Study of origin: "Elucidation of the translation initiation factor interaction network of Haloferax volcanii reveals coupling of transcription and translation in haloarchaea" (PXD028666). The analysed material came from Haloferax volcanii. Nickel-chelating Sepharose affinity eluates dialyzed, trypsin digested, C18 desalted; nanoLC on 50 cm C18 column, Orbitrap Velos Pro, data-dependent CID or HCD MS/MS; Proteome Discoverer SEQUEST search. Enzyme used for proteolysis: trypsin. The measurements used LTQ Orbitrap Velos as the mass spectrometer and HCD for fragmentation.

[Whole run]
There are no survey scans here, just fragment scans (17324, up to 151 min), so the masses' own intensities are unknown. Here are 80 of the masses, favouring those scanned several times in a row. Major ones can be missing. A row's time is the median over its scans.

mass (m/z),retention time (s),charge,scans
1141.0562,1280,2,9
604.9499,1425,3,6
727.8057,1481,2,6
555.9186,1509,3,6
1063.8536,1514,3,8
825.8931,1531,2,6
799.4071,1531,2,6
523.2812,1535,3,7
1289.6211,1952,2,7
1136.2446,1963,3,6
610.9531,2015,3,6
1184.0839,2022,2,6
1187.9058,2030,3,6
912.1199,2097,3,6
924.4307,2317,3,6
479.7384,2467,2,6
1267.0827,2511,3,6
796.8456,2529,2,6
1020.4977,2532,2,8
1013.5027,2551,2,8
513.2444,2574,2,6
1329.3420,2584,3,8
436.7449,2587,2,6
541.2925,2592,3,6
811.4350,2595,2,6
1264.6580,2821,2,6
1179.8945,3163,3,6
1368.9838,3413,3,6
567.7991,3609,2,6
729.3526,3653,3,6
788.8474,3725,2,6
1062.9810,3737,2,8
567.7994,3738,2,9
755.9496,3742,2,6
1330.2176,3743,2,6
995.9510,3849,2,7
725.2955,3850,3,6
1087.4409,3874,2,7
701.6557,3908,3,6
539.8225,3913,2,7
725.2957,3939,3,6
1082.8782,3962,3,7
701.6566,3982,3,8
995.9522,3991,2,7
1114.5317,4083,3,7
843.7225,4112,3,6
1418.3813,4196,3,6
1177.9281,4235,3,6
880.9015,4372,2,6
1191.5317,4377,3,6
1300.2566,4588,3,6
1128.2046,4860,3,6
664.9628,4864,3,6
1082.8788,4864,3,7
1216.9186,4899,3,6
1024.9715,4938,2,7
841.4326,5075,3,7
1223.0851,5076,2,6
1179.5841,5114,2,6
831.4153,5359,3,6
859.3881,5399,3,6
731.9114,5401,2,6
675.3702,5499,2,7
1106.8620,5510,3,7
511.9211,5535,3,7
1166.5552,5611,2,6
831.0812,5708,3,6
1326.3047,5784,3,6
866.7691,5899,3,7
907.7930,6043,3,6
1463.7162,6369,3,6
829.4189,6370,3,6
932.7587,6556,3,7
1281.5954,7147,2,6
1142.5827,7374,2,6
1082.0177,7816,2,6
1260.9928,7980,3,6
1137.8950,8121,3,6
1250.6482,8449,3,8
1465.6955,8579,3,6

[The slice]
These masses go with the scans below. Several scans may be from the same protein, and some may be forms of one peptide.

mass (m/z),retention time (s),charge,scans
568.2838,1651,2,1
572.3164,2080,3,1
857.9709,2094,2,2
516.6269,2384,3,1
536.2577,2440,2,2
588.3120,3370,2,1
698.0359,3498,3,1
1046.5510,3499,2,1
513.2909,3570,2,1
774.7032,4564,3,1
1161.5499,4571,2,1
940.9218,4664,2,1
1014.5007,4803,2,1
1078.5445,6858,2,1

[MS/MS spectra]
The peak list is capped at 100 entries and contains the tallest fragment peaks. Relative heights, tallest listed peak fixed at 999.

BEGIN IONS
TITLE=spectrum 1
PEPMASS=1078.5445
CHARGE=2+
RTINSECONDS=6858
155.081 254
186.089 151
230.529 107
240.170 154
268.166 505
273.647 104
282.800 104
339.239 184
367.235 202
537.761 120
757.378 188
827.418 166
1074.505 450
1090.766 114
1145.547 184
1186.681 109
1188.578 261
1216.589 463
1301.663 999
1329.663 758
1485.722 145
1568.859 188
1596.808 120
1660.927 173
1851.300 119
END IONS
Likeliest peptide: not identified

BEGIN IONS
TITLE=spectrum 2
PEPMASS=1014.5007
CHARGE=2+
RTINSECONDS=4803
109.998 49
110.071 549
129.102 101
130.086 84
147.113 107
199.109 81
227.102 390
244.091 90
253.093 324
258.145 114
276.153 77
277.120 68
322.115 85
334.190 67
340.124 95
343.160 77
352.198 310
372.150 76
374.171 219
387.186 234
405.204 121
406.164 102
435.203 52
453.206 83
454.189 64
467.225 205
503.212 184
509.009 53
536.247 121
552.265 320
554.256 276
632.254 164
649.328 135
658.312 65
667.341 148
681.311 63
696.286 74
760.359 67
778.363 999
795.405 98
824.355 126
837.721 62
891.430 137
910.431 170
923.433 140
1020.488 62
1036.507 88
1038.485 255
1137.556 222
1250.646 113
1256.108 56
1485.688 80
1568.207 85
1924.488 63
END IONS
Likeliest peptide: TLHDSIQDQVIPEFEEK
Probability: 0.99
Fragment matches:
  110.071 imm H
  129.102 y1-H2O
  130.086 y1-NH3
  147.113 y1
  199.109 int(PE-CO)
  227.102 int(PE)
  244.091 int(QD)
  253.093 int(HD)
  258.145 y2-H2O
  276.153 y2
  277.120 int(EF)
  322.115 int(HDS-H2O)
  334.190 b3-H2O
  340.124 int(HDS)
  343.160 int(DQV)
  352.198 b3
  372.150 int(QDQ)
  374.171 int(PEF)
  387.186 y3-H2O
  405.204 y3
  406.164 int(EFE)
  453.206 int(LHDS)
  467.225 b4
  503.212 int(PEFE)
  536.247 b5-H2O
  552.265 y4
  554.256 b5
  632.254 int(PEFEE)
  649.328 b6-H2O
  667.341 b6
  681.311 y5
  760.359 y6-H2O
  778.363 y6
  795.405 b7
  910.431 b8
  1020.488 b9-H2O
  1038.485 b9
  1137.556 b10
  1250.646 b11

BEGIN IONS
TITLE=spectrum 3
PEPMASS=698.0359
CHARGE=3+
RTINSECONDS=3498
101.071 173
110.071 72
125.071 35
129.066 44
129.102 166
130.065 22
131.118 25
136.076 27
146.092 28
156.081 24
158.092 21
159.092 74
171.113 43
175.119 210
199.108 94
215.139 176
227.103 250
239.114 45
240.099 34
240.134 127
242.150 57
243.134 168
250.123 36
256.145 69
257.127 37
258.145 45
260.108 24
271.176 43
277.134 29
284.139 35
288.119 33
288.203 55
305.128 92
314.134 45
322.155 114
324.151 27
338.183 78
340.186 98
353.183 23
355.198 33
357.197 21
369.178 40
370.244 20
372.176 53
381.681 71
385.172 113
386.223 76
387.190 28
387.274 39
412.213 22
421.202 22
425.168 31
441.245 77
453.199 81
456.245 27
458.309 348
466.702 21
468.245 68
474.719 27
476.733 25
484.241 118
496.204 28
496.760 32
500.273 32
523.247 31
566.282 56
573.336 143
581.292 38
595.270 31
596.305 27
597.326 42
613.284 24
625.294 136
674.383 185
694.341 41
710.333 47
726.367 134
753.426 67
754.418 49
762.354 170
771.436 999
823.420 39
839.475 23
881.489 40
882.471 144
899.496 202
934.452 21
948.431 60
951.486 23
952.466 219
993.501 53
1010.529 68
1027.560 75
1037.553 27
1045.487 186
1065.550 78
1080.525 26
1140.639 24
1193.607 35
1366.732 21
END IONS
Likeliest peptide: IEEKPEPELQQPTDAVIR
Probability: 0.99
Fragment matches:
  101.071 imm Q
  158.092 y1-NH3
  171.113 int(AV)
  175.119 y1
  199.108 int(PT)
  215.139 a2
  227.103 int(PE)
  240.134 int(EK-H2O)
  242.150 int(LQ)
  243.134 b2
  257.127 int(QQ)
  258.145 int(EK)
  271.176 y2-NH3
  288.119 int(TDA)
  288.203 y2
  314.134 int(PTD)
  340.186 int(PEL)
  355.198 int(EKP)
  369.178 int(EEK-H2O)
  370.244 y3-NH3
  372.176 b3
  385.172 int(PTDA)
  386.223 y7^2
  387.190 int(EEK)
  387.274 y3
  412.213 b7^2
  441.245 y8-H2O^2
  453.199 int(PEPE)
  458.309 y4
  468.245 int(PELQ)
  476.733 b8^2
  484.241 int(EEKP)
  500.273 b4
  566.282 int(PEPEL)
  573.336 y5
  596.305 int(PELQQ)
  597.326 b5
  674.383 y6
  694.341 int(PEPELQ)
  726.367 b6
  753.426 y7-H2O
  771.436 y7
  823.420 b7
  881.489 y8-H2O
  882.471 y8-NH3
  899.496 y8
  934.452 b8-H2O
  952.466 b8
  1010.529 y9-NH3
  1027.560 y9
  1037.553 a9
  1065.550 b9
  1140.639 y10
  1193.607 b10
  1366.732 y12

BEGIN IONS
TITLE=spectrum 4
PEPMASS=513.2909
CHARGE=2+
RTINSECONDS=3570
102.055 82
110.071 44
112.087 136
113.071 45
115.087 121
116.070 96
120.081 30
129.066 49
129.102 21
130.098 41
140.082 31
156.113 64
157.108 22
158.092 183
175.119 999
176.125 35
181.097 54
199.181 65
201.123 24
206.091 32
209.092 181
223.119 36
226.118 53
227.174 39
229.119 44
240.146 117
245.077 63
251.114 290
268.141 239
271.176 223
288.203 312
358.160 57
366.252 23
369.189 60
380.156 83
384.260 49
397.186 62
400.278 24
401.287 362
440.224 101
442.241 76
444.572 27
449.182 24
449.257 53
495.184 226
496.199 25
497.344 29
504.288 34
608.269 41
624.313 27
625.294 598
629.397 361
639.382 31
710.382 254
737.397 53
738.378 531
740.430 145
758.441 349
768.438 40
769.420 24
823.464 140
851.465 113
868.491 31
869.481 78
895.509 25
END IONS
Likeliest peptide: (-17.03)-QREDLLLR
Probability: 0.99
Fragment matches:
  102.055 imm E
  112.087 imm R-NH3
  157.108 y1-H2O
  158.092 y1-NH3
  175.119 y1
  199.181 int(LL-CO)
  201.123 int(DL-CO)
  227.174 int(LL)
  229.119 int(DL)
  240.146 a2
  245.077 int(ED)
  251.114 b2-NH3
  268.141 b2
  271.176 y2-NH3
  288.203 y2
  358.160 int(EDL)
  369.189 a3
  380.156 b3-NH3
  384.260 y3-NH3
  397.186 b3
  401.287 y3
  449.257 y7-NH3^2
  495.184 b4-NH3
  497.344 y4-NH3
  504.288 prec-H2O^2
  608.269 b5-NH3
  625.294 b5
  629.397 y5
  710.382 a6
  738.378 b6
  740.430 y6-H2O
  758.441 y6
  823.464 a7
  851.465 b7

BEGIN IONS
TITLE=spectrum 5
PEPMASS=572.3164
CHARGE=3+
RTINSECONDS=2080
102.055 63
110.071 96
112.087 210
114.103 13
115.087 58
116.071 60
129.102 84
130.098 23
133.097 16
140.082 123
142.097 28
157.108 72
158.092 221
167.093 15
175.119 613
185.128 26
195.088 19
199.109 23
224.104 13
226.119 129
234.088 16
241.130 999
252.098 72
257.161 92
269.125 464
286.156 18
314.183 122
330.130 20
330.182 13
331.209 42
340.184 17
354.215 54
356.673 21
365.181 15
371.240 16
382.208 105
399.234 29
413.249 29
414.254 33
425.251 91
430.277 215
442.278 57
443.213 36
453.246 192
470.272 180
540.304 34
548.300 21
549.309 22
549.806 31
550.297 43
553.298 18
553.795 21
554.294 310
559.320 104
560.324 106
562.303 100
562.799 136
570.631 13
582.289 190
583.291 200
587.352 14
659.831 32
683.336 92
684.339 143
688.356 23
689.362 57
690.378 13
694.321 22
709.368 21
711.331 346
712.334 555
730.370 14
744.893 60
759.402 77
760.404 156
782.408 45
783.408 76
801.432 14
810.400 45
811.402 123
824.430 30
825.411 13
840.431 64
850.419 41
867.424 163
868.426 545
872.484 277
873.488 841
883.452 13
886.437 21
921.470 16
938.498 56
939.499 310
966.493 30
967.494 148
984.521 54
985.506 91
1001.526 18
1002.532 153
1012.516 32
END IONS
Likeliest peptide: IIAVGHHEDRLEVAR
Probability: 0.90
Fragment matches:
  102.055 imm E
  110.071 imm H
  112.087 imm R-NH3
  157.108 y1-H2O
  158.092 y1-NH3
  175.119 y1
  553.795 y9-H2O^2
  562.799 y9^2
  587.352 y5
  659.831 y11^2
  709.368 y12^2
  744.893 y13^2
  801.432 y14^2

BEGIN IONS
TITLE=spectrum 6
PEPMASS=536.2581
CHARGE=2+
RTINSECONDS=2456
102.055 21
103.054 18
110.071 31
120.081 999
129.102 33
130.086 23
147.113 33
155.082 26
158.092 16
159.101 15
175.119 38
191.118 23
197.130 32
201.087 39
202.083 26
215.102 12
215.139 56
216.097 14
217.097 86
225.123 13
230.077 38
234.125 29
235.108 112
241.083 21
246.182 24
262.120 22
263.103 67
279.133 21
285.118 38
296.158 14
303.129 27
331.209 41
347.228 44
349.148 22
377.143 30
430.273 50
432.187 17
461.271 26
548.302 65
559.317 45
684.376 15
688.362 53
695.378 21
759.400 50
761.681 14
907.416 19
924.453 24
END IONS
Likeliest peptide: FDNFSNTVK
Probability: 0.99
Fragment matches:
  120.081 imm F
  129.102 y1-H2O
  130.086 y1-NH3
  147.113 y1
  202.083 int(SN)
  216.097 int(NT)
  230.077 int(DN)
  234.125 int(NF-CO)
  235.108 a2
  246.182 y2
  262.120 int(NF)
  263.103 b2
  285.118 int(SNT-H2O)
  303.129 int(SNT)
  347.228 y3
  349.148 a3
  377.143 b3
  461.271 y4
  548.302 y5
  695.378 y6
  907.416 y8-NH3
  924.453 y8

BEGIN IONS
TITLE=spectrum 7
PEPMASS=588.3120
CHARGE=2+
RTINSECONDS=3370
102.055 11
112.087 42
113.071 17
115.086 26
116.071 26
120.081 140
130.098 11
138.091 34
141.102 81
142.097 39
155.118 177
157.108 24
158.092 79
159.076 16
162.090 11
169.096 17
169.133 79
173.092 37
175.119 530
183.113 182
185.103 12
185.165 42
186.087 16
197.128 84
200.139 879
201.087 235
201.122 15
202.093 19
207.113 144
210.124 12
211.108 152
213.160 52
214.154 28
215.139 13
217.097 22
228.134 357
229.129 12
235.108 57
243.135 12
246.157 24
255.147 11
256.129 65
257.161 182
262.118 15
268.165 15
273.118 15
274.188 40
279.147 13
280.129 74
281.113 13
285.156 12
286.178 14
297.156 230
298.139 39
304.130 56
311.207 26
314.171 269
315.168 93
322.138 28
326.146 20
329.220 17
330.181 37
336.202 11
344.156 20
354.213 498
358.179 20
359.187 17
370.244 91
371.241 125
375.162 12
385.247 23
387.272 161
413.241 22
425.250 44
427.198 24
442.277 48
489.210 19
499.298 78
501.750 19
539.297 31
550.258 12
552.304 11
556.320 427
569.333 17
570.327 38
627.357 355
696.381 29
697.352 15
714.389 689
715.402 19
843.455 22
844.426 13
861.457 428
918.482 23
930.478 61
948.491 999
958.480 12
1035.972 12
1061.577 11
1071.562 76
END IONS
Likeliest peptide: NLSFSAGGAPVR
Probability: 0.99
Fragment matches:
  112.087 imm R-NH3
  120.081 imm F
  141.102 int(AP-CO)
  157.108 y1-H2O
  158.092 y1-NH3
  159.076 int(SA)
  169.096 int(AP)
  169.133 int(PV-CO)
  175.119 y1
  183.113 int(LS-H2O)
  186.087 int(AGG)
  197.128 int(PV)
  200.139 a2
  201.122 int(LS)
  207.113 int(SF-CO)
  210.124 b2-H2O
  211.108 b2-NH3
  217.097 int(SF-H2O)
  228.134 b2
  235.108 int(SF)
  257.161 y2-NH3
  268.165 int(APV)
  273.118 int(SAGG)
  274.188 y2
  297.156 b3-H2O
  298.139 b3-NH3
  304.130 int(SFS-H2O)
  315.168 b3
  322.138 int(SFS)
  354.213 y3-NH3
  371.241 y3
  425.250 y4-NH3
  442.277 y4
  499.298 y5
  539.297 y6-NH3
  556.320 y6
  627.357 y7
  696.381 y8-H2O
  714.389 y8
  843.455 y9-H2O
  844.426 y9-NH3
  861.457 y9
  930.478 y10-H2O
  948.491 y10
  1061.577 y11

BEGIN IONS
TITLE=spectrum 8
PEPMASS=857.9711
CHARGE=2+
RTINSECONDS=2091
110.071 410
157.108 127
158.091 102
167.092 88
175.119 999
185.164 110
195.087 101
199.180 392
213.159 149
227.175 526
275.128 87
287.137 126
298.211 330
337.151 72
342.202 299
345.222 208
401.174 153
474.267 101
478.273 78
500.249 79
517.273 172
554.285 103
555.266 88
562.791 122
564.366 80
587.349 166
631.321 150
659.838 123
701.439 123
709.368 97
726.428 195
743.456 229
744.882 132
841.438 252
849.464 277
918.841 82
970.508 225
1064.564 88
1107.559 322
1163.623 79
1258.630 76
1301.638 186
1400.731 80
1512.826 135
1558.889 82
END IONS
Same neutral mass as scan 5, in a different charge state and at about the same time. Recurring here: scan 5's y1, y5, y9^2, y11^2, y12^2 and y13^2.
Likeliest peptide: IIAVGHHEDRLEVAR
Probability: 0.99
Fragment matches:
  110.071 imm H
  157.108 y1-H2O
  158.091 y1-NH3
  167.092 int(GH-CO)
  175.119 y1
  195.087 int(GH)
  199.180 a2
  227.175 b2
  298.211 b3
  342.202 int(LEV)
  345.222 y3
  401.174 int(EDR)
  474.267 y4
  554.285 y9-NH3^2
  562.791 y9^2
  587.349 y5
  631.321 y10^2
  659.838 y11^2
  709.368 y12^2
  726.428 y6-NH3
  743.456 y6
  744.882 y13^2
  841.438 y7-NH3
  849.464 prec-NH3^2
  1107.559 y9-NH3
  1301.638 y11-NH3

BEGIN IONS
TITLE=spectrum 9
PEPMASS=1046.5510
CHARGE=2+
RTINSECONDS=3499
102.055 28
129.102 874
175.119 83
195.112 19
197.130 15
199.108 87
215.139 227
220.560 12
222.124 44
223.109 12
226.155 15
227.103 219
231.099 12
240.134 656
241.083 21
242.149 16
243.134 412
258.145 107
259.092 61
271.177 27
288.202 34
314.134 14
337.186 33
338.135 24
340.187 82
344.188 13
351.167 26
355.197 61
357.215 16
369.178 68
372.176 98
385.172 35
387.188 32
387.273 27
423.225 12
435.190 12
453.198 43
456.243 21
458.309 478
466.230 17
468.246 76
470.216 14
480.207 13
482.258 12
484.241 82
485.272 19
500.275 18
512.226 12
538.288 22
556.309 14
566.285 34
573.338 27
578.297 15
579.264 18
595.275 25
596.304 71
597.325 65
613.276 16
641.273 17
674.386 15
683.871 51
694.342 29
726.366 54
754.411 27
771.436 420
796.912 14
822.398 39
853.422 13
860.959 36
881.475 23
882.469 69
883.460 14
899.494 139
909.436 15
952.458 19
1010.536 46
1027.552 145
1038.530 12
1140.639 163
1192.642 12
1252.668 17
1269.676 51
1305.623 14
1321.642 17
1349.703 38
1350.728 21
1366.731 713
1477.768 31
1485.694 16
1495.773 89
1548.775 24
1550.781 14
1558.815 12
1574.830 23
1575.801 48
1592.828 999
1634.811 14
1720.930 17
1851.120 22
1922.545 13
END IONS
The same neutral mass as scan 3, in a different charge state and at about the same time. Recurring here: scan 3's y4, y5, y6, y7, y8, y9, y10 and y12.
Likeliest peptide: IEEKPEPELQQPTDAVIR
Probability: 0.99
Fragment matches:
  102.055 imm E
  175.119 y1
  199.108 int(PT)
  215.139 a2
  226.155 int(KP)
  227.103 int(PE)
  231.099 int(EE-CO)
  240.134 int(EK-H2O)
  241.083 int(EE-H2O)
  242.149 int(LQ)
  243.134 b2
  258.145 int(EK)
  259.092 int(EE)
  271.177 y2-NH3
  288.202 y2
  314.134 int(PTD)
  337.186 int(EKP-H2O)
  340.187 int(PEL)
  355.197 int(EKP)
  369.178 int(EEK-H2O)
  372.176 b3
  385.172 int(PTDA)
  387.188 int(EEK)
  387.273 y3
  453.198 int(PEPE)
  458.309 y4
  468.246 int(PELQ)
  482.258 b4-H2O
  484.241 int(EEKP)
  500.275 b4
  556.309 y5-NH3
  566.285 int(PEPEL)
  573.338 y5
  596.304 int(PELQQ)
  597.325 b5
  674.386 y6
  683.871 y12^2
  694.342 int(PEPELQ)
  726.366 b6
  754.411 y7-NH3
  771.436 y7
  796.912 y14^2
  853.422 b15^2
  860.959 y15^2
  881.475 y8-H2O
  882.469 y8-NH3
  899.494 y8
  952.458 b8
  1010.536 y9-NH3
  1027.552 y9
  1140.639 y10
  1269.676 y11
  1349.703 y12-NH3
  1366.731 y12
  1477.768 y13-H2O
  1495.773 y13
  1574.830 y14-H2O
  1575.801 y14-NH3
  1592.828 y14
  1720.930 y15

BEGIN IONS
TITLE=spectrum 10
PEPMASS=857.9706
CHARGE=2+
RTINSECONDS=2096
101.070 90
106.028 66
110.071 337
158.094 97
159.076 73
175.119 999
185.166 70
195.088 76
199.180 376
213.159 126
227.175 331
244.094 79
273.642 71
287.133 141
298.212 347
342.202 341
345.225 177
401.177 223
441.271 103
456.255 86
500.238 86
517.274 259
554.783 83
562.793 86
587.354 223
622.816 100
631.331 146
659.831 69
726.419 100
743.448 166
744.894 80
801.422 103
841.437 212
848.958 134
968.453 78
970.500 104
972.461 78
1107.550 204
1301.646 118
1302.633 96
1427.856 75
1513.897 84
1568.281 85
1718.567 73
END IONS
Same neutral mass as scan 5, in a different charge state and at about the same time. Shared peaks include that scan's y1, y5, y9^2, y11^2, y13^2 and y14^2.
Likeliest peptide: IIAVGHHEDRLEVAR
Probability: 0.99
Fragment matches:
  110.071 imm H
  158.094 y1-NH3
  175.119 y1
  195.088 int(GH)
  199.180 a2
  227.175 b2
  298.212 b3
  342.202 int(LEV)
  345.225 y3
  401.177 int(EDR)
  456.255 y4-H2O
  562.793 y9^2
  587.354 y5
  622.816 y10-NH3^2
  631.331 y10^2
  659.831 y11^2
  726.419 y6-NH3
  743.448 y6
  744.894 y13^2
  801.422 y14^2
  841.437 y7-NH3
  848.958 prec-H2O^2
  970.500 y8-NH3
  1107.550 y9-NH3
  1301.646 y11-NH3

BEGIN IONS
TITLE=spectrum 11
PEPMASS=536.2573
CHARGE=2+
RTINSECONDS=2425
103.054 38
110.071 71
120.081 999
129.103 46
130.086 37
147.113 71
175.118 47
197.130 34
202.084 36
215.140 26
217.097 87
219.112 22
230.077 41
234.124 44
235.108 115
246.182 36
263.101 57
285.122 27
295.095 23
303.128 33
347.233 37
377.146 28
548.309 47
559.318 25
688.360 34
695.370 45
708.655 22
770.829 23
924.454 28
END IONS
Same precursor as scan 6. The peaks in common include that scan's b2, b3, y1, y2, y3, y5, y6 and y8.
Likeliest peptide: FDNFSNTVK
Probability: 0.99
Fragment matches:
  120.081 imm F
  129.103 y1-H2O
  130.086 y1-NH3
  147.113 y1
  202.084 int(SN)
  230.077 int(DN)
  235.108 a2
  246.182 y2
  263.101 b2
  285.122 int(SNT-H2O)
  303.128 int(SNT)
  347.233 y3
  377.146 b3
  548.309 y5
  695.370 y6
  924.454 y8

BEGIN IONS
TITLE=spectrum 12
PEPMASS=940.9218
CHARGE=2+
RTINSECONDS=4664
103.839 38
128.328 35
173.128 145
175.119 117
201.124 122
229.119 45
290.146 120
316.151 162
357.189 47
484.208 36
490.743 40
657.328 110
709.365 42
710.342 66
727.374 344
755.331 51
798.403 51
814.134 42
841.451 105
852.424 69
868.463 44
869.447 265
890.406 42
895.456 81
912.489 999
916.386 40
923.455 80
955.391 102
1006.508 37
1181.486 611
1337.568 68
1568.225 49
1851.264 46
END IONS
Likeliest peptide: TVDLDGVPEGYQAMDDR
Probability: 0.99
Fragment matches:
  173.128 a2
  175.119 y1
  201.124 b2
  290.146 y2
  316.151 b3
  890.406 y16^2
  955.391 y8
  1181.486 y10
  1337.568 y12

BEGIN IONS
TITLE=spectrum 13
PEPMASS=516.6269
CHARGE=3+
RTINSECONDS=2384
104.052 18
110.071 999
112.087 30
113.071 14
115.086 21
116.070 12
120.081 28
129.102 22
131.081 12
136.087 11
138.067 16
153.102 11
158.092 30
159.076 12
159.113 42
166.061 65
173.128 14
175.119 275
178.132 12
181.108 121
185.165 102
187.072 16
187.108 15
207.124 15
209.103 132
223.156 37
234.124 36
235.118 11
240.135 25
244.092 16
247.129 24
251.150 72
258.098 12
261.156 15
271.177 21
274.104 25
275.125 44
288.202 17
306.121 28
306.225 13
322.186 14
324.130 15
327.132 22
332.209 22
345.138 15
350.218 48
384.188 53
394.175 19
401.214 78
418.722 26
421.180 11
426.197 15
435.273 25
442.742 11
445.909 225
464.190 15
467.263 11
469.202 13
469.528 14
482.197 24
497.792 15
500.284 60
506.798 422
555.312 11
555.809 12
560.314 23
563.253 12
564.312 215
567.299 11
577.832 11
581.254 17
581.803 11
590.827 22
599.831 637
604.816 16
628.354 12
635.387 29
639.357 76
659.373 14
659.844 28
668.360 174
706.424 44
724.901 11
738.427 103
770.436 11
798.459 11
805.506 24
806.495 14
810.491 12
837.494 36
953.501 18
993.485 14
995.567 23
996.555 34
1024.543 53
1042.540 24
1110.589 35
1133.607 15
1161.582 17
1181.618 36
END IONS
Likeliest peptide: VLHADGTVVRVPER
Probability: 0.99
Fragment matches:
  110.071 imm H
  112.087 imm R-NH3
  131.081 int(GT-CO)
  158.092 y1-NH3
  159.076 int(GT)
  175.119 y1
  181.108 int(HA-CO)
  185.165 a2
  187.072 int(AD)
  209.103 int(HA)
  223.156 int(LH-CO)
  244.092 int(ADG)
  251.150 int(LH)
  274.104 int(DGT)
  322.186 int(LHA)
  324.130 int(HAD)
  332.209 b3-H2O
  345.138 int(ADGT)
  350.218 b3
  384.188 y3-NH3
  401.214 y3
  445.909 y12^3
  497.792 y9-H2O^2
  500.284 y4
  506.798 y9^2
  555.312 y10-H2O^2
  555.809 y10-H2O^2 13C
  564.312 y10^2
  590.827 y11-H2O^2
  599.831 y11^2
  639.357 y5-NH3
  659.844 y12-NH3^2
  668.360 y12^2
  724.901 y13^2
  738.427 y6-NH3
  837.494 y7-NH3
  995.567 y9-NH3
  1110.589 y10-NH3
  1181.618 y11-NH3

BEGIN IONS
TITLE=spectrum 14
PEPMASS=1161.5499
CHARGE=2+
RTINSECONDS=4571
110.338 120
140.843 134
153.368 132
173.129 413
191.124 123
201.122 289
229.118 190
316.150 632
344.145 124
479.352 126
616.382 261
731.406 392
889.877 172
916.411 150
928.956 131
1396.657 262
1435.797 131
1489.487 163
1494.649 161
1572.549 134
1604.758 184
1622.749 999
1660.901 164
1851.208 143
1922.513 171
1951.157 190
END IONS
Relative to scan 12, the neutral mass is about 441.26 Da heavier. Recurring here: scan 12's b2 and b3. Shifted by that mass: scan 12's y1 to 616.382 (y5 here), y2 to 731.406 (y6 here), y8 to 1396.657 (y12 here), y10 to 1622.749 (y14 here).
Likeliest peptide: TVDLDGVPEGYQAMDDREAIK
Probability: 0.90
Fragment matches:
  173.129 a2
  201.122 b2
  229.118 int(DL)
  316.150 b3
  344.145 int(DLD)
  616.382 y5
  731.406 y6
  1396.657 y12
  1604.758 y14-H2O
  1622.749 y14

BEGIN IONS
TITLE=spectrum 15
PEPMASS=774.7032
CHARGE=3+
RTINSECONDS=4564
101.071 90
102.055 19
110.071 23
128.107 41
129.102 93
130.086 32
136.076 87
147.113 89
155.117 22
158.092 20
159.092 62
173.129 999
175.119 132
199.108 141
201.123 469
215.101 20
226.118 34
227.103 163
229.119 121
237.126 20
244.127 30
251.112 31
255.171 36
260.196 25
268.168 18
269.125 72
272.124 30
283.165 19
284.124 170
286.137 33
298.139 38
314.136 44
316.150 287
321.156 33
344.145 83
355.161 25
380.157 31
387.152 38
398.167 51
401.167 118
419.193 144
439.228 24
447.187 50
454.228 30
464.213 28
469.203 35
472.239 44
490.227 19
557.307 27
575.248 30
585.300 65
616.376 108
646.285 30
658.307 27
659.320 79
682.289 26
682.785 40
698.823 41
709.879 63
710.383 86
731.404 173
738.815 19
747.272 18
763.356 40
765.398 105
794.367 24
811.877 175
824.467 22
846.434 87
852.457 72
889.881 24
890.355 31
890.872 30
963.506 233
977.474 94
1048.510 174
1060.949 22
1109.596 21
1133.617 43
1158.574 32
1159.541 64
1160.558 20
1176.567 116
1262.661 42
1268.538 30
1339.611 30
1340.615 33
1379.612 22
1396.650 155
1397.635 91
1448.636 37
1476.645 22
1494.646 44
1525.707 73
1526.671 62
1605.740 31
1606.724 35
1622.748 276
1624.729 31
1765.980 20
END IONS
The same neutral mass as scan 14, at another charge and at about the same time. The peaks in common include that scan's b2, b3, y5, y6, y12 and y14.
Likeliest peptide: TVDLDGVPEGYQAMDDREAIK
Probability: 0.99
Fragment matches:
  101.071 imm Q
  102.055 imm E
  129.102 y1-H2O
  130.086 y1-NH3
  136.076 imm Y
  147.113 y1
  173.129 a2
  199.108 int(PE-CO)
  201.123 b2
  215.101 int(VD)
  227.103 int(PE)
  229.119 int(DL)
  260.196 y2
  272.124 int(DGV)
  284.124 int(PEG)
  298.139 b3-H2O
  316.150 b3
  344.145 int(DLD)
  401.167 int(DLDG)
  447.187 int(PEGY)
  575.248 int(PEGYQ)
  616.376 y5
  646.285 int(PEGYQA)
  698.823 y12^2
  731.404 y6
  763.356 y13^2
  811.877 y14^2
  846.434 y7
  977.474 y8
  1048.510 y9
  1159.541 y10-NH3
  1176.567 y10
  1379.612 y12-NH3
  1396.650 y12
  1525.707 y13
  1605.740 y14-NH3
  1622.748 y14

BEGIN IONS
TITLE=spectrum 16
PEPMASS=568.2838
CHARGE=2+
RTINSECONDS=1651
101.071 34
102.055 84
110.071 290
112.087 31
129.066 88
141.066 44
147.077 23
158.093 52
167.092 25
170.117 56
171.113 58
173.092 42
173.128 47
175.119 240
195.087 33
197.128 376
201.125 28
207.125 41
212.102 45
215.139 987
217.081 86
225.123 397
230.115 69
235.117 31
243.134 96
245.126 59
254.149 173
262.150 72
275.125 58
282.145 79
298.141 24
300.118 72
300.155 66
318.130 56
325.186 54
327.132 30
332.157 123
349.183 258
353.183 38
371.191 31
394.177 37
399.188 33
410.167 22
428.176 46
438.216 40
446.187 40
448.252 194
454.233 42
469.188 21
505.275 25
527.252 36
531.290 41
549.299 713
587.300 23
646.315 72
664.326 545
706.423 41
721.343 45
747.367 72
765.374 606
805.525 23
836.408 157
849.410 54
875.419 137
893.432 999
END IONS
Likeliest peptide: ELGATDTVSSR
Probability: 0.99
Fragment matches:
  101.071 int(GA-CO)
  102.055 a1
  112.087 imm R-NH3
  129.066 int(GA)
  158.093 y1-NH3
  171.113 int(LG)
  173.092 int(AT)
  173.128 int(TV-CO)
  175.119 y1
  201.125 int(TV)
  212.102 int(GAT-H2O)
  215.139 a2
  217.081 int(TD)
  225.123 b2-H2O
  230.115 int(GAT)
  243.134 b2
  245.126 y2-NH3
  262.150 y2
  282.145 b3-H2O
  300.118 int(TDT-H2O)
  300.155 b3
  318.130 int(TDT)
  332.157 y3-NH3
  349.183 y3
  353.183 b4-H2O
  371.191 b4
  438.216 y9-H2O^2
  448.252 y4
  454.233 b5-H2O
  531.290 y5-H2O
  549.299 y5
  646.315 y6-H2O
  664.326 y6
  747.367 y7-H2O
  765.374 y7
  836.408 y8
  875.419 y9-H2O
  893.432 y9

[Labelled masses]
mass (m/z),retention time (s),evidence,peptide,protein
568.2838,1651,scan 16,ELGATDTVSSR,Zinc-dependent alcohol dehydrogenase family protein (A0A8T5CX06)
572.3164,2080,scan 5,IIAVGHHEDRLEVAR,Zinc-dependent alcohol dehydrogenase family protein (A0A8T5CX06)
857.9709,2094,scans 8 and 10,IIAVGHHEDRLEVAR,Zinc-dependent alcohol dehydrogenase family protein (A0A8T5CX06)
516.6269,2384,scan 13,VLHADGTVVRVPER,Zinc-dependent alcohol dehydrogenase family protein (A0A8T5CX06)
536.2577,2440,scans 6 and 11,FDNFSNTVK,Uncharacterized protein (A0A558GBP1)
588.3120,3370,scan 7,NLSFSAGGAPVR,Zinc-dependent alcohol dehydrogenase family protein (A0A8T5CX06)
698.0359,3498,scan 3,IEEKPEPELQQPTDAVIR,Zinc-dependent alcohol dehydrogenase family protein (A0A8T5CX06)
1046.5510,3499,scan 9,IEEKPEPELQQPTDAVIR,Zinc-dependent alcohol dehydrogenase family protein (A0A8T5CX06)
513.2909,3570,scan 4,(-17.03)-QREDLLLR,Uncharacterized protein (A0A558GBP1)
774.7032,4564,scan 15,TVDLDGVPEGYQAMDDREAIK,Zinc-dependent alcohol dehydrogenase family protein (A0A8T5CX06)
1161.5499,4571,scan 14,TVDLDGVPEGYQAMDDREAIK,Zinc-dependent alcohol dehydrogenase family protein (A0A8T5CX06)
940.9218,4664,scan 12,TVDLDGVPEGYQAMDDR,Zinc-dependent alcohol dehydrogenase family protein (A0A8T5CX06)
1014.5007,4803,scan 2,TLHDSIQDQVIPEFEEK,Uncharacterized protein (A0A558GBP1)
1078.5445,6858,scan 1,not assigned,-

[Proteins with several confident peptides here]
- Scans 2, 4, 6 and 11: 3 peptides of Uncharacterized protein (FQA18_07910, A0A558GBP1). These scans cover residues 26-42, 98-105 and 139-147 of its 170 residues.
- Scans 3, 5, 7, 8, 9, 10, 12, 13, 14, 15 and 16: 7 peptides of Zinc-dependent alcohol dehydrogenase family protein (JK351_03085, A0A8T5CX06). These scans cover residues 14-31, 126-139, 199-224, 287-298 and 322-342 of its 349 residues.